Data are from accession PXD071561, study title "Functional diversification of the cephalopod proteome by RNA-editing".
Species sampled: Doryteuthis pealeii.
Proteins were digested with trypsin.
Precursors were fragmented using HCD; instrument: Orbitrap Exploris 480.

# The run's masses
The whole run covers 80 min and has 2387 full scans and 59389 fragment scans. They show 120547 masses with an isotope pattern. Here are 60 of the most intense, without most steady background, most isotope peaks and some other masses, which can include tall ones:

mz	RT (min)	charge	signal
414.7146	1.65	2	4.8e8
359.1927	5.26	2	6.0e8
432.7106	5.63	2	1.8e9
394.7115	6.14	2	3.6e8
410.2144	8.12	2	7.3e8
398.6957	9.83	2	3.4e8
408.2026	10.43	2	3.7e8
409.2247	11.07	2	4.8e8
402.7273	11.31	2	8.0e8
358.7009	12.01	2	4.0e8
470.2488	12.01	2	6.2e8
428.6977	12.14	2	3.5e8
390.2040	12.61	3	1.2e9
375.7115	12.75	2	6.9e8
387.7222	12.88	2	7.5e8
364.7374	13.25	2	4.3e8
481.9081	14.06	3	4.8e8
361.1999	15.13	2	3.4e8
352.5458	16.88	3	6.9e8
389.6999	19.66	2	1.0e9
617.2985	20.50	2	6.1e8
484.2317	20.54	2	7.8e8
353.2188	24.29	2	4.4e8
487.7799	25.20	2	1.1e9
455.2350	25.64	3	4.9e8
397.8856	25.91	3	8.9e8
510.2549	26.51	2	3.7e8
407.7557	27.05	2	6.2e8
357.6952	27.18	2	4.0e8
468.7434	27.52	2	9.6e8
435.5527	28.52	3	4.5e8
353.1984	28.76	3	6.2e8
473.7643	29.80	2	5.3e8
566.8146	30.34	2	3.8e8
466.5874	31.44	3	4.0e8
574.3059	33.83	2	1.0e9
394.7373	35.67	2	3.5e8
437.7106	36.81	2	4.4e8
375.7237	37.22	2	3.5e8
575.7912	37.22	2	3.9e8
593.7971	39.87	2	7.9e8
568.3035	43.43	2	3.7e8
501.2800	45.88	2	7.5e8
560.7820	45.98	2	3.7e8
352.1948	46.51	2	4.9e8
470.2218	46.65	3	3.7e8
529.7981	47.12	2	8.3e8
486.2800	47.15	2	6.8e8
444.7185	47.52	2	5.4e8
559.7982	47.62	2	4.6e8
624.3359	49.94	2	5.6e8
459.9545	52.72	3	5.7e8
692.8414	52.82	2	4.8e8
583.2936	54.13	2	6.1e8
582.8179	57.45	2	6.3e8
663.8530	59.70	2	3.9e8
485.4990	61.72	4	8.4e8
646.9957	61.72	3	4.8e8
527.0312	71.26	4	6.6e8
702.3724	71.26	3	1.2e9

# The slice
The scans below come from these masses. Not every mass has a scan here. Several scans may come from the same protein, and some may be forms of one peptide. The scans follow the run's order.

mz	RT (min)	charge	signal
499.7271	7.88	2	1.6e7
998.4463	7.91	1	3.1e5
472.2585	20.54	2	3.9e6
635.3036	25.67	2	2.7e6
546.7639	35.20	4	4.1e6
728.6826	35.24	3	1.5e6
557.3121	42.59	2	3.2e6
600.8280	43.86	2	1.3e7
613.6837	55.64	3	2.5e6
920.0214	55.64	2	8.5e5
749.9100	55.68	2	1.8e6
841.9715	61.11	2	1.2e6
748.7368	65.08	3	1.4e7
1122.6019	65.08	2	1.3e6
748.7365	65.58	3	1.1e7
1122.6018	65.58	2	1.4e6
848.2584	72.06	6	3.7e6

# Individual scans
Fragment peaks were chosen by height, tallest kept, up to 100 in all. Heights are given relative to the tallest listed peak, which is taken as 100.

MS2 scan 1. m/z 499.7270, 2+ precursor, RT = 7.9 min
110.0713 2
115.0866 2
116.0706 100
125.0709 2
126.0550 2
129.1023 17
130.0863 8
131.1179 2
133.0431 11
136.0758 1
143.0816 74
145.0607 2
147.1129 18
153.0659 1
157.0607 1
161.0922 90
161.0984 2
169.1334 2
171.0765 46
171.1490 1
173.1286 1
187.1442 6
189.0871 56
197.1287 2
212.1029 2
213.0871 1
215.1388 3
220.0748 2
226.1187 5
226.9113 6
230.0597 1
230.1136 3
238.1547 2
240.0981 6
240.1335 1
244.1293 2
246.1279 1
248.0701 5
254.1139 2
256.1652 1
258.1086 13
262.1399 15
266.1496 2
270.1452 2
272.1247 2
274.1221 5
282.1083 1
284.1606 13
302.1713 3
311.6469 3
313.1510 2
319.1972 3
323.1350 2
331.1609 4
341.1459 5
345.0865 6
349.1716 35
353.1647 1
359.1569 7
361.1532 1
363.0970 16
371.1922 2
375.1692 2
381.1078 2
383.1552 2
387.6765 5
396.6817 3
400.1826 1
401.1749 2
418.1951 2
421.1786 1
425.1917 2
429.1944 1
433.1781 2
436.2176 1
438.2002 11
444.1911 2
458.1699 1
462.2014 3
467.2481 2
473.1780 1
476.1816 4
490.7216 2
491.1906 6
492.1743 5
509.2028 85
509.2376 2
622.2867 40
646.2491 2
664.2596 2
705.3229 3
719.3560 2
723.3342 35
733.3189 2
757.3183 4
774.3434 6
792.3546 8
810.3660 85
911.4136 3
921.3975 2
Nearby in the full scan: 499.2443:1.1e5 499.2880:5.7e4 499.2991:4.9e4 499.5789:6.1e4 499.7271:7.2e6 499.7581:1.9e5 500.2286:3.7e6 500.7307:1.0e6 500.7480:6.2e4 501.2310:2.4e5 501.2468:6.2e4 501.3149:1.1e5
Interpreted peaks: y1-H2O+ (129.10); y1-NH3+ (130.09); C(cam) immonium (133.04); y1+ (147.11); a2+ (161.09); b2-H2O+ (171.08); TI-CO internal (187.14); b2+ (189.09); TI-H2O internal (197.13); TI internal (215.14); C(+57.02)S-CO internal (220.07); C(+57.02)S-H2O internal (230.06); y2-H2O+ (244.13); IC(+57.02)-CO internal (246.13); C(+57.02)S internal (248.07); b3-H2O+ (258.11); y2+ (262.14); IC(+57.02) internal (274.12); STI-H2O internal (284.16); STI internal (302.17); y5++ (311.65); y3-H2O+ (331.16); C(+57.02)SD-H2O internal (345.09); y3+ (349.17); y6-H2O++ (353.16); b4-H2O+ (359.16); IC(+57.02)S internal (361.15); C(+57.02)SD internal (363.10); TIC(+57.02) internal (375.17); y7-H2O++ (396.68); STIC(+57.02) internal (462.20); IC(+57.02)SD internal (476.18); parent-H2O++ (490.72); y4-H2O+ (491.19); y4-NH3+ (492.17); y4+ (509.20); y5+ (622.29); y6-H2O+ (705.32); y6+ (723.33); y7-H2O+ (792.35); y7+ (810.37); y8+ (911.41)
ID: STSTIC(+57.02)SDK
Assignment confidence: firm
From: Sodium/potassium-transporting ATPase subunit alpha (A4LAB2, Doryteuthis pealeii)

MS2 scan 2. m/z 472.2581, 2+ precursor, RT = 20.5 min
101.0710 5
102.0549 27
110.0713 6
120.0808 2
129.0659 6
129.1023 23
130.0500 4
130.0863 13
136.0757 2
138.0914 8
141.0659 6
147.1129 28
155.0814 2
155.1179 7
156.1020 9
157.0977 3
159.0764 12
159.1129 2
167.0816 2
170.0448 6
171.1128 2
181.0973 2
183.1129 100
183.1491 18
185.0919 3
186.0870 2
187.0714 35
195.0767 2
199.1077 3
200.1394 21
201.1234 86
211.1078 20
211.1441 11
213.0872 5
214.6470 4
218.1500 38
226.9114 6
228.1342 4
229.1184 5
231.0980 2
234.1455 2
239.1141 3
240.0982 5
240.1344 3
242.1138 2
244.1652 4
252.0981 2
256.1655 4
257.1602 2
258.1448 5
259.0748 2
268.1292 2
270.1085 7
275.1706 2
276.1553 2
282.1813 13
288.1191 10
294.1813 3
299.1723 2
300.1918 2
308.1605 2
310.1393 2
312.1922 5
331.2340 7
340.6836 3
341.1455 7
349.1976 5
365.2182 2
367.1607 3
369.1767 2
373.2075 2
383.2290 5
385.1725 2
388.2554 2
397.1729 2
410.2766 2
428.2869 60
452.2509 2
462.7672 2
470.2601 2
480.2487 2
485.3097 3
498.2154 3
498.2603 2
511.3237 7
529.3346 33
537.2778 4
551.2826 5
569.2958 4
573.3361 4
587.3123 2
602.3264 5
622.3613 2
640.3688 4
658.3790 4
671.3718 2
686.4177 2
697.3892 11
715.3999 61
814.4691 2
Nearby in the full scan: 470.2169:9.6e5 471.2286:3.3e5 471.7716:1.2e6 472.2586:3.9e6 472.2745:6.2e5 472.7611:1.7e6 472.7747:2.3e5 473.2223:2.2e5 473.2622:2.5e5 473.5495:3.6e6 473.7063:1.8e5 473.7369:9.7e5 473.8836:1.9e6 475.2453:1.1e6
Interpreted peaks: a1+ (102.05); y1-H2O+ (129.10); y1-NH3+ (130.09); y1+ (147.11); VG internal (157.10); GE-CO internal (159.08); TP-CO internal (171.11); TP-H2O internal (181.10); PI-CO internal (183.15); GE internal (187.07); TP internal (199.11); y2-H2O+ (200.14); a2+ (201.12); b2-H2O+ (211.11); PI internal (211.14); ET-H2O internal (213.09); y4++ (214.65); y2+ (218.15); b2+ (229.12); ET internal (231.10); y5-H2O++ (256.17); a3+ (258.14); b3-H2O+ (268.13); GET-H2O internal (270.11); PIA internal (282.18); GET internal (288.12); TPI-H2O internal (294.18); TPI internal (312.19); y3+ (331.23); y7-H2O++ (349.20); TPIA internal (383.23); GETP internal (385.17); b4-H2O+ (397.17); y4-H2O+ (410.28); y4+ (428.29); b5-H2O+ (498.22); y5-H2O+ (511.32); y5+ (529.33); y6-H2O+ (640.37); y6+ (658.38); y7-H2O+ (697.39); y7+ (715.40); y8+ (814.47)
ID: EVGETPIAK
Assignment confidence: firm
From: Sodium/potassium-transporting ATPase subunit alpha (A4LAB2, Doryteuthis pealeii)

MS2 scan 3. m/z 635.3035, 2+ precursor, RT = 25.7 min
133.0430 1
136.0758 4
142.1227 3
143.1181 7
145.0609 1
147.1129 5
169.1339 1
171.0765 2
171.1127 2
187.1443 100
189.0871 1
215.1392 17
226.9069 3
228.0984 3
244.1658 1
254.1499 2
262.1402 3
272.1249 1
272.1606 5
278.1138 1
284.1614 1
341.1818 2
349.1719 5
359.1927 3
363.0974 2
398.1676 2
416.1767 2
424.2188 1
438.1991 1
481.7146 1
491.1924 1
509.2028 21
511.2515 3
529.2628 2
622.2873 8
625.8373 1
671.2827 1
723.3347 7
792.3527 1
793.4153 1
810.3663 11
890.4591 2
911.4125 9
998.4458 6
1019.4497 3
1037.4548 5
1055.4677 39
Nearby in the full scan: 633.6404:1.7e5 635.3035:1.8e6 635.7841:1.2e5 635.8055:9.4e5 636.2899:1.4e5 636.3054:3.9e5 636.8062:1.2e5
Relative to scan 1, the neutral mass is about 271.15 Da heavier. Recurring here: that scan's y1+, y2+, y3+, y4+, y5+, y6+, y7+ and y8+.
Interpreted peaks: C(cam) immonium (133.04); LG-CO internal (143.12); GS internal (145.06); y1+ (147.11); ST-H2O internal (171.08); LG internal (171.11); a2+ (187.14); ST internal (189.09); b2+ (215.14); a3+ (244.17); b3-H2O+ (254.15); y2+ (262.14); b3+ (272.16); b4-H2O+ (341.18); y3+ (349.17); b4+ (359.19); C(+57.02)SD internal (363.10); y4-H2O+ (491.19); y4+ (509.20); b6-H2O+ (529.26); y5+ (622.29); y6+ (723.33); y7-H2O+ (792.35); y7+ (810.37); y8+ (911.41); y9+ (998.45); y10-H2O+ (1037.45); y10+ (1055.47)
ID: TLGSTSTIC(+57.02)SDK
Assignment confidence: firm
From: Sodium/potassium-transporting ATPase subunit alpha (A4LAB2, Doryteuthis pealeii)

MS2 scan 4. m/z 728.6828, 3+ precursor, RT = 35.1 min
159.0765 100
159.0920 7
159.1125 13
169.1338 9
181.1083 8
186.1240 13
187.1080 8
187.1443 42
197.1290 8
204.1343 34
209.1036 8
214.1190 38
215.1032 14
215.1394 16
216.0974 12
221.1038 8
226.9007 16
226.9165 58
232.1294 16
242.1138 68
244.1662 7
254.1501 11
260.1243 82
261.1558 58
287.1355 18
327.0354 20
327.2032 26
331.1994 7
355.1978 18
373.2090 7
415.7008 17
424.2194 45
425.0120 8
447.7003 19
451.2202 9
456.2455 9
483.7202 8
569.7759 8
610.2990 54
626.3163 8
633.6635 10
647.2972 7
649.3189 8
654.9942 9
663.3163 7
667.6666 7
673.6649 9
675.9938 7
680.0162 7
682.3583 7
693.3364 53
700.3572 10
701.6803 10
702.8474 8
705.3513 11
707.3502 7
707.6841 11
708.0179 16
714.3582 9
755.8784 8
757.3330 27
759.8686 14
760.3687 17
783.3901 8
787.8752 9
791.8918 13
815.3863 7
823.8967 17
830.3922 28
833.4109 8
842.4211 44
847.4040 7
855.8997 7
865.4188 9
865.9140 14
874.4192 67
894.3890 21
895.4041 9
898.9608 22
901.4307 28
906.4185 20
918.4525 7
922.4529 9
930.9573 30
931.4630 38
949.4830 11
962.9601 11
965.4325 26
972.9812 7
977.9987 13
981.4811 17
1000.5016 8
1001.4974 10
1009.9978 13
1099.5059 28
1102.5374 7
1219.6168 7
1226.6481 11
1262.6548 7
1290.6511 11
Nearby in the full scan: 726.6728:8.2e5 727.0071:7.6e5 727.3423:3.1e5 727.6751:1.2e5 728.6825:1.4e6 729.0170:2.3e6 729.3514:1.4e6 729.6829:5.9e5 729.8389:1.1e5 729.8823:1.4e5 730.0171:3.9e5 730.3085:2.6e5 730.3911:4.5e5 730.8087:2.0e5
Interpreted peaks: b2+ (159.08); W immonium (159.09); y2-H2O+ (186.12); y2-NH3+ (187.11); y2+ (204.13); a3+ (232.13); b3-H2O+ (242.11); b3+ (260.12); y3+ (261.16); b4-H2O+ (355.20); b4+ (373.21); y7-CH4SO++ (415.70); y4+ (424.22); y7++ (447.70); b5-H2O+ (456.25); y5+ (610.30); y17+++ (675.99); y6-CH4SO+ (693.34); b13-H2O++ (705.35); parent-CH4SO+++ (707.35); parent-CH4SO+++ iso1 (707.68); parent-CH4SO+++ iso2 (708.02); b13++ (714.36); y6+ (757.33); b14++ (787.88); y14-CH4SO++ (823.90); y7-CH4SO+ (830.39); y14++ (855.90); y15-CH4SO++ (874.42); y7+ (894.39); y8-CH4SO+ (901.43); y15++ (906.42); y16-CH4SO++ (930.96); y16-CH4SO++ iso1 (931.46); y16++ (962.96); y8+ (965.43); y9-CH4SO+ (1000.50); y9-CH4SO+ iso1 (1001.50); b10-H2O+ (1102.54); b11+ (1219.62); b12-CH4SO+ (1226.65); a12+ (1262.65); b12+ (1290.65)
ID: TGTLTQNRM(+15.99)TVAHM(+15.99)WYGGK
Assignment confidence: firm
From: Sodium/potassium-transporting ATPase subunit alpha (A4LAB2, Doryteuthis pealeii)

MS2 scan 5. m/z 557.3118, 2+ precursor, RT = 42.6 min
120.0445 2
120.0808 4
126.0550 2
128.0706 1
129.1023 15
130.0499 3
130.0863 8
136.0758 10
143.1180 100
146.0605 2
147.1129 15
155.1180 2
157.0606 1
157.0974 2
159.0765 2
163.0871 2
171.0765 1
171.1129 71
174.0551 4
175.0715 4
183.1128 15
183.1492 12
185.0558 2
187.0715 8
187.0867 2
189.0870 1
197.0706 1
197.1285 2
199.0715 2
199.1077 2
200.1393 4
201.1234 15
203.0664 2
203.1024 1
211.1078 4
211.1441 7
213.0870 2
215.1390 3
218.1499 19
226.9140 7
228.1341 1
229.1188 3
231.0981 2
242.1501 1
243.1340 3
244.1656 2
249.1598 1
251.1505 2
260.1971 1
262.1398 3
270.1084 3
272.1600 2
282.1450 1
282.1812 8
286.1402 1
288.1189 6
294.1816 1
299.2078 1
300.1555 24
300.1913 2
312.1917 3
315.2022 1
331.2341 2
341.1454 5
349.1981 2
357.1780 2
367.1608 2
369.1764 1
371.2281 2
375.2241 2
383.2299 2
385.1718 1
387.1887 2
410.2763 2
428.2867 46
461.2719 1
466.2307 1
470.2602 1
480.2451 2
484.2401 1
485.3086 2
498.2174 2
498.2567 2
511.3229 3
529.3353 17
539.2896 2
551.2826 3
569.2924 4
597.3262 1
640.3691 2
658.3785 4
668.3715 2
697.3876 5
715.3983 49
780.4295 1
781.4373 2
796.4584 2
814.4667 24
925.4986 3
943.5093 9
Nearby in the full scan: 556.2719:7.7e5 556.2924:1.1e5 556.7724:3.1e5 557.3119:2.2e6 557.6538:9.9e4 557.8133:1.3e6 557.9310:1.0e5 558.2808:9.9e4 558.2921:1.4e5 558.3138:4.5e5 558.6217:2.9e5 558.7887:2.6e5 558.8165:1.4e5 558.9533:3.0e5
Compared with scan 2, this peptide measures about 170.11 Da heavier. The peaks in common include scan 2's y1+, y2+, y3+, y4+, y5+, y6+, y7+ and y8+.
Interpreted peaks: y1-H2O+ (129.10); y1-NH3+ (130.09); a2+ (143.12); y1+ (147.11); VG internal (157.10); GE-CO internal (159.08); b2+ (171.11); PI-CO internal (183.15); GE internal (187.07); TP internal (199.11); y2-H2O+ (200.14); y2-NH3+ (201.12); ET-CO internal (203.10); EV-H2O internal (211.11); PI internal (211.14); ET-H2O internal (213.09); LE-CO internal (215.14); y2+ (218.15); EV internal (229.12); ET internal (231.10); LE internal (243.13); GET-H2O internal (270.11); a3+ (272.16); b3-H2O+ (282.15); PIA internal (282.18); EVG internal (286.14); GET internal (288.12); TPI-H2O internal (294.18); b3+ (300.16); TPI internal (312.19); y3+ (331.23); y7-H2O++ (349.20); TPIA internal (383.23); GETP internal (385.17); VGET internal (387.19); y4-H2O+ (410.28); y4+ (428.29); y5-H2O+ (511.32); y5+ (529.34); y6-H2O+ (640.37); y6+ (658.38); y7-H2O+ (697.39); y7+ (715.40); y8-H2O+ (796.46); y8+ (814.47); y9-H2O+ (925.50); y9+ (943.51)
ID: GLEVGETPIAK
Assignment confidence: firm
From: Sodium/potassium-transporting ATPase subunit alpha (A4LAB2, Doryteuthis pealeii)

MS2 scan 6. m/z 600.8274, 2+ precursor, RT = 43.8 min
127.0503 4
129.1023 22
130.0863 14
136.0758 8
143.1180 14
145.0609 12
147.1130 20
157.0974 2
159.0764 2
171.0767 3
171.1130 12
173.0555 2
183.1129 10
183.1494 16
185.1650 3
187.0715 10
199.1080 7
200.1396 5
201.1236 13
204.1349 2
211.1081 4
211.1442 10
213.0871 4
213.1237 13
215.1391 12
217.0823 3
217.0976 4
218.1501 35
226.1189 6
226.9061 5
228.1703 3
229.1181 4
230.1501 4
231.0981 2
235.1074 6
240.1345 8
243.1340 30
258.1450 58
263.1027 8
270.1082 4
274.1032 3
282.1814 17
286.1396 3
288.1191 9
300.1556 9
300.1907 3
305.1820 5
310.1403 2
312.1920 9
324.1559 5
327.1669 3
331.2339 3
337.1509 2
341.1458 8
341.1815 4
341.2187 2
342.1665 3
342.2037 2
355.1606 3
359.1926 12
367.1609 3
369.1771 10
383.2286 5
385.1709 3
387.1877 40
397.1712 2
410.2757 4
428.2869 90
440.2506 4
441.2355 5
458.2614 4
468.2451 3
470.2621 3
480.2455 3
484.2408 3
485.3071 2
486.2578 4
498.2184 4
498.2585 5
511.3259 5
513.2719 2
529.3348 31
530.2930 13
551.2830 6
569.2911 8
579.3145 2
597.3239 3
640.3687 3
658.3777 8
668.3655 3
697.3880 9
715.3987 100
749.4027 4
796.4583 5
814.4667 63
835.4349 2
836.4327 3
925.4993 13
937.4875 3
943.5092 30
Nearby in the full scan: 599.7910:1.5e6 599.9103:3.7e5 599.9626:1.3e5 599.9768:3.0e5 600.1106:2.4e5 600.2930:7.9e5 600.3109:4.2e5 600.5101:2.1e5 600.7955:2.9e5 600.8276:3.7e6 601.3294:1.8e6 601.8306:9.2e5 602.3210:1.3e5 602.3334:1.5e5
Compared with scan 5, the neutral mass is about 87.03 Da heavier. Recurring here: that scan's y2+, y3+, y4+, y5+, y6+, y7+, y8+ and y9+. Moved by the same mass: that scan's b2+ to 258.15 (b3+ here), b3+ to 387.19 (b4+ here).
Interpreted peaks: b2-H2O+ (127.05); y1-H2O+ (129.10); y1-NH3+ (130.09); GL-CO internal (143.12); b2+ (145.06); y1+ (147.11); VG internal (157.10); GE-CO internal (159.08); GL internal (171.11); PI-CO internal (183.15); GE internal (187.07); TP internal (199.11); y2-H2O+ (200.14); y2-NH3+ (201.12); EV-H2O internal (211.11); PI internal (211.14); ET-H2O internal (213.09); LE-CO internal (215.14); y2+ (218.15); EV internal (229.12); a3+ (230.15); ET internal (231.10); b3-H2O+ (240.13); LE internal (243.13); b3+ (258.15); GET-H2O internal (270.11); PIA internal (282.18); EVG internal (286.14); GET internal (288.12); GLE internal (300.16); TPI internal (312.19); y3+ (331.23); LEV internal (342.20); a4+ (359.19); b4-H2O+ (369.18); TPIA internal (383.23); GETP internal (385.17); b4+ (387.19); y4-H2O+ (410.28); y4+ (428.29); ETPI internal (441.24); a5+ (458.26); b5-H2O+ (468.25); b5+ (486.26); y5-H2O+ (511.33); y5+ (529.33); y6-H2O+ (640.37); y6+ (658.38); y7-H2O+ (697.39); y7+ (715.40); y8-H2O+ (796.46); y8+ (814.47); y9-H2O+ (925.50); y9+ (943.51)
ID: SGLEVGETPIAK
Assignment confidence: firm
From: Sodium/potassium-transporting ATPase subunit alpha (A4LAB2, Doryteuthis pealeii)

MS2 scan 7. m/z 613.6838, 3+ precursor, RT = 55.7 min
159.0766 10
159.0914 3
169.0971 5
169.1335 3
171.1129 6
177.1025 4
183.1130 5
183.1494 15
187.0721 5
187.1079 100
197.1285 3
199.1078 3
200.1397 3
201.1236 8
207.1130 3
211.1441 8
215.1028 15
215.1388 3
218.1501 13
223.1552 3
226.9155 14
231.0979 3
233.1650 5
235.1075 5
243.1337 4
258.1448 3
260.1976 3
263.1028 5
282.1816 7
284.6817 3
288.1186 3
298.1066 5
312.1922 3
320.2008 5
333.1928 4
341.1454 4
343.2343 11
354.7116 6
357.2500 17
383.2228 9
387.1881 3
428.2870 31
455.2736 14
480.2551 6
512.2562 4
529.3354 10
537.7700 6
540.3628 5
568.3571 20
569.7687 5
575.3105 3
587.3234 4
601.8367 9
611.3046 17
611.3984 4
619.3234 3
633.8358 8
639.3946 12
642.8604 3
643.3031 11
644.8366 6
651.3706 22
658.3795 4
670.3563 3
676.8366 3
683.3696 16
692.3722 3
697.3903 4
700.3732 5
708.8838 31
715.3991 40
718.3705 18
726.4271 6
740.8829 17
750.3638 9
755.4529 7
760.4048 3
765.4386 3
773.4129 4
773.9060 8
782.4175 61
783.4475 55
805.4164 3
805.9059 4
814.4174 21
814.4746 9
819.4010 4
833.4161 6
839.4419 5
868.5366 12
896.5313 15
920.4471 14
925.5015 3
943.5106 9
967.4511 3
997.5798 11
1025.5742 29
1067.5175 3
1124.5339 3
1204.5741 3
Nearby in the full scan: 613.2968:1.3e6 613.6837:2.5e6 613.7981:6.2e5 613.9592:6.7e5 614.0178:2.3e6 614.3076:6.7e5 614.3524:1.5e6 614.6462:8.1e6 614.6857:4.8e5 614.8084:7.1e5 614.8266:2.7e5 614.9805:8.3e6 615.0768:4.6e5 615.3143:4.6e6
Relative to scan 6, this peptide measures about 638.39 Da heavier. Shared peaks include scan 6's y2+, y4+, y5+, y6+, y7+, y8+ and y9+. Shifted by that mass: that scan's b2+ to 783.45 (b8+ here), b3+ to 896.53 (b9+ here), b4+ to 1025.57 (b10+ here).
Interpreted peaks: y2-H2O+ (200.14); y2-NH3+ (201.12); y2+ (218.15); SGL internal (258.14); PIA internal (282.18); b5++ (284.68); GET internal (288.12); TPI internal (312.19); b6++ (320.20); b7-H2O++ (354.71); b8-H2O++ (383.22); SGLE internal (387.19); y4+ (428.29); b4+ (455.27); y5+ (529.34); a5+ (540.36); b5+ (568.36); a6+ (611.40); b6+ (639.39); y6+ (658.38); y7-H2O+ (697.39); y7+ (715.40); b7+ (726.43); a8+ (755.45); b8-H2O+ (765.44); b8+ (783.45); y8+ (814.47); a9+ (868.54); b9+ (896.53); y9-H2O+ (925.50); y9+ (943.51); a10+ (997.58); b10+ (1025.57)
ID: RIANLASGLEVGETPIAK
Assignment confidence: firm
From: Sodium/potassium-transporting ATPase subunit alpha (A4LAB2, Doryteuthis pealeii)

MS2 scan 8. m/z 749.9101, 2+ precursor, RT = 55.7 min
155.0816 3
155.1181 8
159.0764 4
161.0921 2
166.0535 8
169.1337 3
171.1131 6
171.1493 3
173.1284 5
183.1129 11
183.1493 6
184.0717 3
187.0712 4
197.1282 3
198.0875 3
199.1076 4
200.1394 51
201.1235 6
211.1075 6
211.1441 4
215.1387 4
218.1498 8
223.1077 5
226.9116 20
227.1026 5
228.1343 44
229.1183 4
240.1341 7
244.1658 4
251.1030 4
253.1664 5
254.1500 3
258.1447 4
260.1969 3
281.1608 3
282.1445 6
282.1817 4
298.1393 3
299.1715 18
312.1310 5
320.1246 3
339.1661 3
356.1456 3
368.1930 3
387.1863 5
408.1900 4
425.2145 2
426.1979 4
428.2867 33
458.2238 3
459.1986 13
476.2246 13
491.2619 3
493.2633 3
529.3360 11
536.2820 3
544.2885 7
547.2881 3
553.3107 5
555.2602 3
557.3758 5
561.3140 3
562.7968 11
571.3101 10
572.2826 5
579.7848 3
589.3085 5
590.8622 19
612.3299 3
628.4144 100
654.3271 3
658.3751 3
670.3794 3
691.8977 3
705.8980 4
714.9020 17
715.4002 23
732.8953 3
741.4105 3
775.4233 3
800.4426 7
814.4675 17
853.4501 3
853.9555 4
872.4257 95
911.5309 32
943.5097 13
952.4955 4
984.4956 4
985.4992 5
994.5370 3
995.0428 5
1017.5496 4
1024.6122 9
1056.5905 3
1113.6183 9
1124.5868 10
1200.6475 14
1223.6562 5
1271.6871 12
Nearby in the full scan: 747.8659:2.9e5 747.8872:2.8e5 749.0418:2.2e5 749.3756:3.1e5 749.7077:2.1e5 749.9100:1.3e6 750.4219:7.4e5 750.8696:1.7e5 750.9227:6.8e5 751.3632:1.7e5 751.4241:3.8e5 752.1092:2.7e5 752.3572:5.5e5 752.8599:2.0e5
Against scan 6, this peptide measures about 298.17 Da heavier. The peaks in common include that scan's y2+, y4+, y5+, y6+, y7+, y8+ and y9+.
Interpreted peaks: a2+ (200.14); y2-NH3+ (201.12); b2-NH3+ (211.11); y2+ (218.15); b2+ (228.13); SGL-H2O internal (240.13); SGL internal (258.14); b3-H2O+ (281.16); b3-NH3+ (282.14); PIA internal (282.18); b3+ (299.17); b4-H2O+ (368.19); SGLE internal (387.19); b5-H2O+ (425.21); b5-NH3+ (426.20); y4+ (428.29); y5+ (529.34); y6+ (658.38); y7+ (715.40); y8+ (814.47); y9+ (943.51); y10+ (1056.59); y11+ (1113.62); y12+ (1200.65); y13+ (1271.69)
ID: NLASGLEVGETPIAK
Assignment confidence: firm
From: Sodium/potassium-transporting ATPase subunit alpha (A4LAB2, Doryteuthis pealeii)

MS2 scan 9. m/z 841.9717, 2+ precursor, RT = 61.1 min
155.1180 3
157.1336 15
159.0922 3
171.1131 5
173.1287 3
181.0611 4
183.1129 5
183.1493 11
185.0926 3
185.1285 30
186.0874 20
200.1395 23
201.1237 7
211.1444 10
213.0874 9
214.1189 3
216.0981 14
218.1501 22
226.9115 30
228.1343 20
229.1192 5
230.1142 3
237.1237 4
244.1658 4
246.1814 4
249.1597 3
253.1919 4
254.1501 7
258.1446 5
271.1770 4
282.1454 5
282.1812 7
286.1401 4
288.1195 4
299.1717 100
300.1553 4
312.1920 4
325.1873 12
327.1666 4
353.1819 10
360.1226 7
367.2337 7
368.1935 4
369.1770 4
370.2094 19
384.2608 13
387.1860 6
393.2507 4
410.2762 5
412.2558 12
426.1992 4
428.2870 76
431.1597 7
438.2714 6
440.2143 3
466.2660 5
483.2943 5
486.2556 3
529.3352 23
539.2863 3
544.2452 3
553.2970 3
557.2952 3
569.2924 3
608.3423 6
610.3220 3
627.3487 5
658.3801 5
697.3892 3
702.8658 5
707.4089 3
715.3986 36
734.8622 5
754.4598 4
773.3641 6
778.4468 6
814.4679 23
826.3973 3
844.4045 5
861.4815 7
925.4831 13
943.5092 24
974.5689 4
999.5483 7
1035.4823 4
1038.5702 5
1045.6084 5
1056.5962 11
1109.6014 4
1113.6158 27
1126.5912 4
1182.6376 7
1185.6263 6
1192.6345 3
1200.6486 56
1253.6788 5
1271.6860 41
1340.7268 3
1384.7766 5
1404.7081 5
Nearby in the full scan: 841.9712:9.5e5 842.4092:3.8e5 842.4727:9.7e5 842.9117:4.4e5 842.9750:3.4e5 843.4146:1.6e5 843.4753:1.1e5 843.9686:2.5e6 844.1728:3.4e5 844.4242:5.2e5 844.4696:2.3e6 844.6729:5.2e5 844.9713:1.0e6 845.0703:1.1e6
Relative to scan 7, the neutral mass is about 156.10 Da lighter. Recurring here: that scan's y2+, y4+, y5+, y6+, y7+, y8+ and y9+. Shifted by that mass: that scan's b4+ to 299.17 (b3+ here), b5+ to 412.26 (b4+ here), b6+ to 483.29 (b5+ here), b8+ to 627.35 (b7+ here).
Interpreted peaks: a2+ (157.13); GL internal (171.11); PI-CO internal (183.15); b2+ (185.13); AN internal (186.09); y2-H2O+ (200.14); y2-NH3+ (201.12); PI internal (211.14); y2+ (218.15); NL internal (228.13); EV internal (229.12); SGL internal (258.14); a3+ (271.18); b3-NH3+ (282.15); PIA internal (282.18); EVG internal (286.14); GET internal (288.12); b3+ (299.17); GLE internal (300.16); TPI internal (312.19); ANLA internal (370.21); a4+ (384.26); SGLE internal (387.19); y4-H2O+ (410.28); b4+ (412.26); y4+ (428.29); b5-NH3+ (466.27); b5+ (483.29); y5+ (529.34); b6-NH3+ (553.30); b7-NH3+ (610.32); b7+ (627.35); y6+ (658.38); y7-H2O+ (697.39); y7+ (715.40); y8+ (814.47); y9+ (943.51); y10+ (1056.60); y11+ (1113.62); y12-H2O+ (1182.64); y12+ (1200.65); y13-H2O+ (1253.68); y13+ (1271.69); y14+ (1384.78)
ID: IANLASGLEVGETPIAK
Assignment confidence: firm
From: Sodium/potassium-transporting ATPase subunit alpha (A4LAB2, Doryteuthis pealeii)
Another precursor seems to contribute: SQPDM(+15.99)AIM(+15.99)AVNTFVK, charge 2, m/z 842.41; its peaks: b2+ (216.10); y2+ (246.18); y3+ (393.25); y5+ (608.34); y6+ (707.41); y7+ (778.45); y8+ (925.48); y9+ (1038.57); y10+ (1109.60)

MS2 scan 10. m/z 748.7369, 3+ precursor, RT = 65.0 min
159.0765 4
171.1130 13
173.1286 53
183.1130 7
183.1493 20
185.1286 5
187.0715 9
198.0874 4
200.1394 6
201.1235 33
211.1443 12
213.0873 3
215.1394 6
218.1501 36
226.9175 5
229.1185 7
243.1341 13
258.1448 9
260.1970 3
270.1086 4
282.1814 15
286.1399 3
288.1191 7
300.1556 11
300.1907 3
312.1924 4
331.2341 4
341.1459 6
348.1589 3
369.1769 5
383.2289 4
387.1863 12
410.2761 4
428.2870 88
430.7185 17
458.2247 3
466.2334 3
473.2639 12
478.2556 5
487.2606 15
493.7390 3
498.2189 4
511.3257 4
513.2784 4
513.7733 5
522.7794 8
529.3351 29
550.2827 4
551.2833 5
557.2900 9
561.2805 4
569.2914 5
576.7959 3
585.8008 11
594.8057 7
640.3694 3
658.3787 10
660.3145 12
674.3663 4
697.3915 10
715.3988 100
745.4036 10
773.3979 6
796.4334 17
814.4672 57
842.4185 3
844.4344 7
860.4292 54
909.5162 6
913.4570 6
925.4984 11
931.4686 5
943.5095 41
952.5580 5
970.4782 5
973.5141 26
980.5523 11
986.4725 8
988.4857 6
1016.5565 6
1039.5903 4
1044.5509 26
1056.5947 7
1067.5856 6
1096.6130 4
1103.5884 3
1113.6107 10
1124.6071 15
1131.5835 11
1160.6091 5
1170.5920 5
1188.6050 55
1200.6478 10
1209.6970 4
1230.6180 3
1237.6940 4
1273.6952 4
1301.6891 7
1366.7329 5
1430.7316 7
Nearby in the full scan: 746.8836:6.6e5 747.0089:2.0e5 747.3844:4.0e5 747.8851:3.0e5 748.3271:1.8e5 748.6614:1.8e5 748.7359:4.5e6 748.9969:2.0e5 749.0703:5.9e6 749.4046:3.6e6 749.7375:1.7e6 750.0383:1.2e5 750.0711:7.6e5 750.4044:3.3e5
Compared with scan 7, the neutral mass is about 405.16 Da heavier. Recurring here: scan 7's y2+, y4+, y5+, y6+, y7+, y8+ and y9+. Moved by the same mass, divided by the ion's charge: scan 7's b4+ to 860.43 (b8+ here), b5+ to 973.51 (b9+ here), b5++ to 487.26 (b9++ here), b6+ to 1044.55 (b10+ here), b6++ to 522.78 (b10++ here).
Interpreted peaks: AS internal (159.08); GL internal (171.11); a2+ (173.13); b2-H2O+ (183.11); PI-CO internal (183.15); IA internal (185.13); AN(+0.98) internal (187.07); y2-H2O+ (200.14); b2+ (201.12); PI internal (211.14); LE-CO internal (215.14); y2+ (218.15); N(+0.98)L internal (229.12); LE internal (243.13); SGL internal (258.14); GET-H2O internal (270.11); PIA internal (282.18); EVG internal (286.14); GET internal (288.12); IAN(+0.98) internal (300.16); TPI internal (312.19); y3+ (331.23); b3+ (348.16); TPIA internal (383.23); N(+0.98)LAS internal (387.19); y4-H2O+ (410.28); y4+ (428.29); b8++ (430.72); b9-H2O++ (478.26); b9++ (487.26); y5-H2O+ (511.33); b10-H2O++ (513.77); b10++ (522.78); y5+ (529.34); b11-H2O++ (557.29); b5+ (561.28); b12-H2O++ (585.80); b12++ (594.81); y6-H2O+ (640.37); y6+ (658.38); b6+ (674.37); y7-H2O+ (697.39); y7+ (715.40); b7+ (745.40); b8-CH4SO+ (796.43); y8+ (814.47); b8-H2O+ (842.42); b8+ (860.43); b9-CH4SO+ (909.52); y9-H2O+ (925.50); y9+ (943.51); b9+ (973.51); b10-CH4SO+ (980.55); a10+ (1016.56); b10+ (1044.55); y10+ (1056.59); b11-CH4SO+ (1067.59); a11+ (1103.59); y11+ (1113.61); b12-CH4SO+ (1124.61); b11+ (1131.58); a12+ (1160.61); b12-H2O+ (1170.59); b12+ (1188.61); y12+ (1200.65); b13-CH4SO+ (1237.69); a13+ (1273.70); b13+ (1301.69); b14-CH4SO+ (1366.73); b14+ (1430.73)
ID: TVM(+15.99)GRIAN(+0.98)LASGLEVGETPIAK
Assignment confidence: firm
From: Sodium/potassium-transporting ATPase subunit alpha (A4LAB2, Doryteuthis pealeii)

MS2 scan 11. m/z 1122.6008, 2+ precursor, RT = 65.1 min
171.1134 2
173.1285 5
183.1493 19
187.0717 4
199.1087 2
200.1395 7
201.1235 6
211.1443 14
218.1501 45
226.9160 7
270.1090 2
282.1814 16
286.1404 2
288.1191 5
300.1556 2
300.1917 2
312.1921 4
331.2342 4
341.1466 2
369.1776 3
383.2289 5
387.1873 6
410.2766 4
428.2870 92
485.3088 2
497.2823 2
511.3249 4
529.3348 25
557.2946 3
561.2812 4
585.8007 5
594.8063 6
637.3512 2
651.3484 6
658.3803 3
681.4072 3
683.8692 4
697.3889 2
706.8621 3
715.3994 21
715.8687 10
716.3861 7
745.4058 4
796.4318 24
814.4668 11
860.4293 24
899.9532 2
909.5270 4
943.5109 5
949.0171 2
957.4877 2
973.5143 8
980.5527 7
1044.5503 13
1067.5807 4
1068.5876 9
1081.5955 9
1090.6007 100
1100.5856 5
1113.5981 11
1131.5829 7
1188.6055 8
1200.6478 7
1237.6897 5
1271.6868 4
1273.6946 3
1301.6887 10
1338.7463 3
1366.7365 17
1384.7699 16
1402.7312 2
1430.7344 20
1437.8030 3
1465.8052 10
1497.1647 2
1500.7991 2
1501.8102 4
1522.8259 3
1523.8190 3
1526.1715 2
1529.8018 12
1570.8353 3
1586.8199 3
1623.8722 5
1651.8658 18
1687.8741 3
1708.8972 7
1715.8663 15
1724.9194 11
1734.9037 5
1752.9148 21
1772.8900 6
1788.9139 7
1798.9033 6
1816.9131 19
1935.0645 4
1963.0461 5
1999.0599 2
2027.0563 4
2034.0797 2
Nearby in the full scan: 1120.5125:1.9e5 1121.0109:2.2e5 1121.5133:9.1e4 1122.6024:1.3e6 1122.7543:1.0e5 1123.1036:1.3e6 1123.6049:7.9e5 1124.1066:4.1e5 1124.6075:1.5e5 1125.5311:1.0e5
Same neutral mass as scan 10, in a different charge state and at about the same time. Shared peaks include that scan's y3+, y4+, y5+, y6+, y7+, y8+, y9+ and y12+.
Interpreted peaks: GL internal (171.11); a2+ (173.13); PI-CO internal (183.15); AN(+0.98) internal (187.07); TP internal (199.11); y2-H2O+ (200.14); b2+ (201.12); PI internal (211.14); y2+ (218.15); GET-H2O internal (270.11); PIA internal (282.18); EVG internal (286.14); GET internal (288.12); IAN(+0.98) internal (300.16); TPI internal (312.19); y3+ (331.23); TPIA internal (383.23); N(+0.98)LAS internal (387.19); y4-H2O+ (410.28); y4+ (428.29); b5-CH4SO+ (497.28); y5-H2O+ (511.32); y5+ (529.33); b11-H2O++ (557.29); b5+ (561.28); b12-H2O++ (585.80); b12++ (594.81); b13++ (651.35); y6+ (658.38); b7-CH4SO+ (681.41); y7-H2O+ (697.39); b14-H2O++ (706.86); y7+ (715.40); b14++ (715.87); b7+ (745.41); b8-CH4SO+ (796.43); y8+ (814.47); b8+ (860.43); b18-H2O++ (899.95); y9+ (943.51); y19++ (949.02); b19++ (957.49); b9+ (973.51); b10-CH4SO+ (980.55); b10+ (1044.55); b11-CH4SO+ (1067.58); parent-CH4SO++ (1090.60); b11+ (1131.58); b12+ (1188.61); y12+ (1200.65); b13-CH4SO+ (1237.69); y13+ (1271.69); a13+ (1273.69); b13+ (1301.69); b14-CH4SO+ (1366.74); y14+ (1384.77); a14+ (1402.73); b14+ (1430.73); b15-CH4SO+ (1465.81); a15+ (1501.81); b16-CH4SO+ (1522.83); b16-CH4SO+ iso1 (1523.82); b15+ (1529.80); y16+ (1570.84); b16+ (1586.82); b17-CH4SO+ (1651.87); a17+ (1687.87); b17+ (1715.87); b18-CH4SO+ (1752.91); a18+ (1788.91); b18-H2O+ (1798.90); b18+ (1816.91); b20-CH4SO+ (1963.05); a20+ (1999.06); b20+ (2027.06); b21-CH4SO+ (2034.08)
ID: TVM(+15.99)GRIAN(+0.98)LASGLEVGETPIAK
Assignment confidence: firm
From: Sodium/potassium-transporting ATPase subunit alpha (A4LAB2, Doryteuthis pealeii)

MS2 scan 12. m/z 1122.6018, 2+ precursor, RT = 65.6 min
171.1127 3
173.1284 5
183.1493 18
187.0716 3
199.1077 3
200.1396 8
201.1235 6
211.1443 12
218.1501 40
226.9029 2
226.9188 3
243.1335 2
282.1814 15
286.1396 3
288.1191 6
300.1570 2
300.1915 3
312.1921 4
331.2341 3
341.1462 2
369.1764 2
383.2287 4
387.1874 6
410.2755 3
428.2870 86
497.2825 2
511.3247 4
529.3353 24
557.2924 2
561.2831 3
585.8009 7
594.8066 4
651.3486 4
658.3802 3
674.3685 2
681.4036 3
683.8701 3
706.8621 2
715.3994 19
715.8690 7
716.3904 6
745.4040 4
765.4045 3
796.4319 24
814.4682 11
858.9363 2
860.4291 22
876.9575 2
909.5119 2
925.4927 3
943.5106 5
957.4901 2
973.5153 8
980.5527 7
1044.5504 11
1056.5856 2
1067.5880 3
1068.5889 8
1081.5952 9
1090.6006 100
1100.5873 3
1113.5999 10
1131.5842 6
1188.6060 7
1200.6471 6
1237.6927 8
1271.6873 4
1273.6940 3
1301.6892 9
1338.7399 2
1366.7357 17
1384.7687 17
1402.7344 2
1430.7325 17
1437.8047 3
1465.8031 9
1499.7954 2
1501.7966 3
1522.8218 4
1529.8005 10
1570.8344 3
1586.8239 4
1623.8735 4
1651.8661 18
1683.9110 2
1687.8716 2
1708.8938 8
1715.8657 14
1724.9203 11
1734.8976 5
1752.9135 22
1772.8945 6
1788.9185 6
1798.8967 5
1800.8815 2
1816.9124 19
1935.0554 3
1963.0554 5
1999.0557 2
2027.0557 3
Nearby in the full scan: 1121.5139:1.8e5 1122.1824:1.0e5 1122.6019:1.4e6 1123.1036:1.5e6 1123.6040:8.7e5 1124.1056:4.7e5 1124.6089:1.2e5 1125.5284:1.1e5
The same neutral mass as scan 10, at another charge. Recurring here: that scan's y4+, y5+, y6+, y7+, y8+, y9+, y10+ and y12+.
Interpreted peaks: GL internal (171.11); a2+ (173.13); PI-CO internal (183.15); AN(+0.98) internal (187.07); TP internal (199.11); y2-H2O+ (200.14); b2+ (201.12); PI internal (211.14); y2+ (218.15); LE internal (243.13); PIA internal (282.18); EVG internal (286.14); GET internal (288.12); IAN(+0.98) internal (300.16); TPI internal (312.19); y3+ (331.23); TPIA internal (383.23); N(+0.98)LAS internal (387.19); y4-H2O+ (410.28); y4+ (428.29); b5-CH4SO+ (497.28); y5-H2O+ (511.32); y5+ (529.34); b11-H2O++ (557.29); b5+ (561.28); b12-H2O++ (585.80); b12++ (594.81); b13++ (651.35); y6+ (658.38); b6+ (674.37); b7-CH4SO+ (681.40); b14-H2O++ (706.86); y7+ (715.40); b14++ (715.87); b7+ (745.40); b15++ (765.40); b8-CH4SO+ (796.43); y8+ (814.47); b8+ (860.43); b9-CH4SO+ (909.51); y9-H2O+ (925.49); y9+ (943.51); b19++ (957.49); b9+ (973.52); b10-CH4SO+ (980.55); b10+ (1044.55); y10+ (1056.59); b11-CH4SO+ (1067.59); parent-CH4SO++ (1090.60); b11+ (1131.58); b12+ (1188.61); y12+ (1200.65); b13-CH4SO+ (1237.69); y13+ (1271.69); a13+ (1273.69); b13+ (1301.69); b14-CH4SO+ (1366.74); y14+ (1384.77); a14+ (1402.73); b14+ (1430.73); b15-CH4SO+ (1465.80); y15+ (1499.80); a15+ (1501.80); b16-CH4SO+ (1522.82); b15+ (1529.80); y16+ (1570.83); b16+ (1586.82); b17-CH4SO+ (1651.87); y17+ (1683.91); a17+ (1687.87); b17+ (1715.87); b18-CH4SO+ (1752.91); a18+ (1788.92); b18-H2O+ (1798.90); b18+ (1816.91); b20-CH4SO+ (1963.06); a20+ (1999.06); b20+ (2027.06)
ID: TVM(+15.99)GRIAN(+0.98)LASGLEVGETPIAK
Assignment confidence: firm
From: Sodium/potassium-transporting ATPase subunit alpha (A4LAB2, Doryteuthis pealeii)

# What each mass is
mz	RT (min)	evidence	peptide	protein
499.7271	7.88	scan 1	STSTIC(+57.02)SDK	Sodium/potassium-transporting ATPase subunit alpha (A4LAB2)
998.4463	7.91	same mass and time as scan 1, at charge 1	STSTIC(+57.02)SDK	Sodium/potassium-transporting ATPase subunit alpha (A4LAB2)
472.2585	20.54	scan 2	EVGETPIAK	Sodium/potassium-transporting ATPase subunit alpha (A4LAB2)
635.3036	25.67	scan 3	TLGSTSTIC(+57.02)SDK	Sodium/potassium-transporting ATPase subunit alpha (A4LAB2)
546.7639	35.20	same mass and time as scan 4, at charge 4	TGTLTQNRM(+15.99)TVAHM(+15.99)WYGGK	Sodium/potassium-transporting ATPase subunit alpha (A4LAB2)
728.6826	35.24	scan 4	TGTLTQNRM(+15.99)TVAHM(+15.99)WYGGK	Sodium/potassium-transporting ATPase subunit alpha (A4LAB2)
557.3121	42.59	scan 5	GLEVGETPIAK	Sodium/potassium-transporting ATPase subunit alpha (A4LAB2)
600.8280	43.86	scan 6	SGLEVGETPIAK	Sodium/potassium-transporting ATPase subunit alpha (A4LAB2)
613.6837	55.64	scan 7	RIANLASGLEVGETPIAK	Sodium/potassium-transporting ATPase subunit alpha (A4LAB2)
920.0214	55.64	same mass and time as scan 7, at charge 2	RIANLASGLEVGETPIAK	Sodium/potassium-transporting ATPase subunit alpha (A4LAB2)
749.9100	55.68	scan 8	NLASGLEVGETPIAK	Sodium/potassium-transporting ATPase subunit alpha (A4LAB2)
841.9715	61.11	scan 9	IANLASGLEVGETPIAK	Sodium/potassium-transporting ATPase subunit alpha (A4LAB2)
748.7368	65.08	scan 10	TVM(+15.99)GRIAN(+0.98)LASGLEVGETPIAK	Sodium/potassium-transporting ATPase subunit alpha (A4LAB2)
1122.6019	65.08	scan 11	TVM(+15.99)GRIAN(+0.98)LASGLEVGETPIAK	Sodium/potassium-transporting ATPase subunit alpha (A4LAB2)
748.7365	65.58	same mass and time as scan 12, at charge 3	TVM(+15.99)GRIAN(+0.98)LASGLEVGETPIAK	Sodium/potassium-transporting ATPase subunit alpha (A4LAB2)
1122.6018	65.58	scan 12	TVM(+15.99)GRIAN(+0.98)LASGLEVGETPIAK	Sodium/potassium-transporting ATPase subunit alpha (A4LAB2)
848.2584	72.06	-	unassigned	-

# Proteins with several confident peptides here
- Scans 1, 2, 3, 4, 5, 6, 7, 8, 9, 10, 11 and 12: 10 peptides of Sodium/potassium-transporting ATPase subunit alpha (A4LAB2, Doryteuthis pealeii). These scans cover residues 270-291 and 371-401 of its 1028 residues.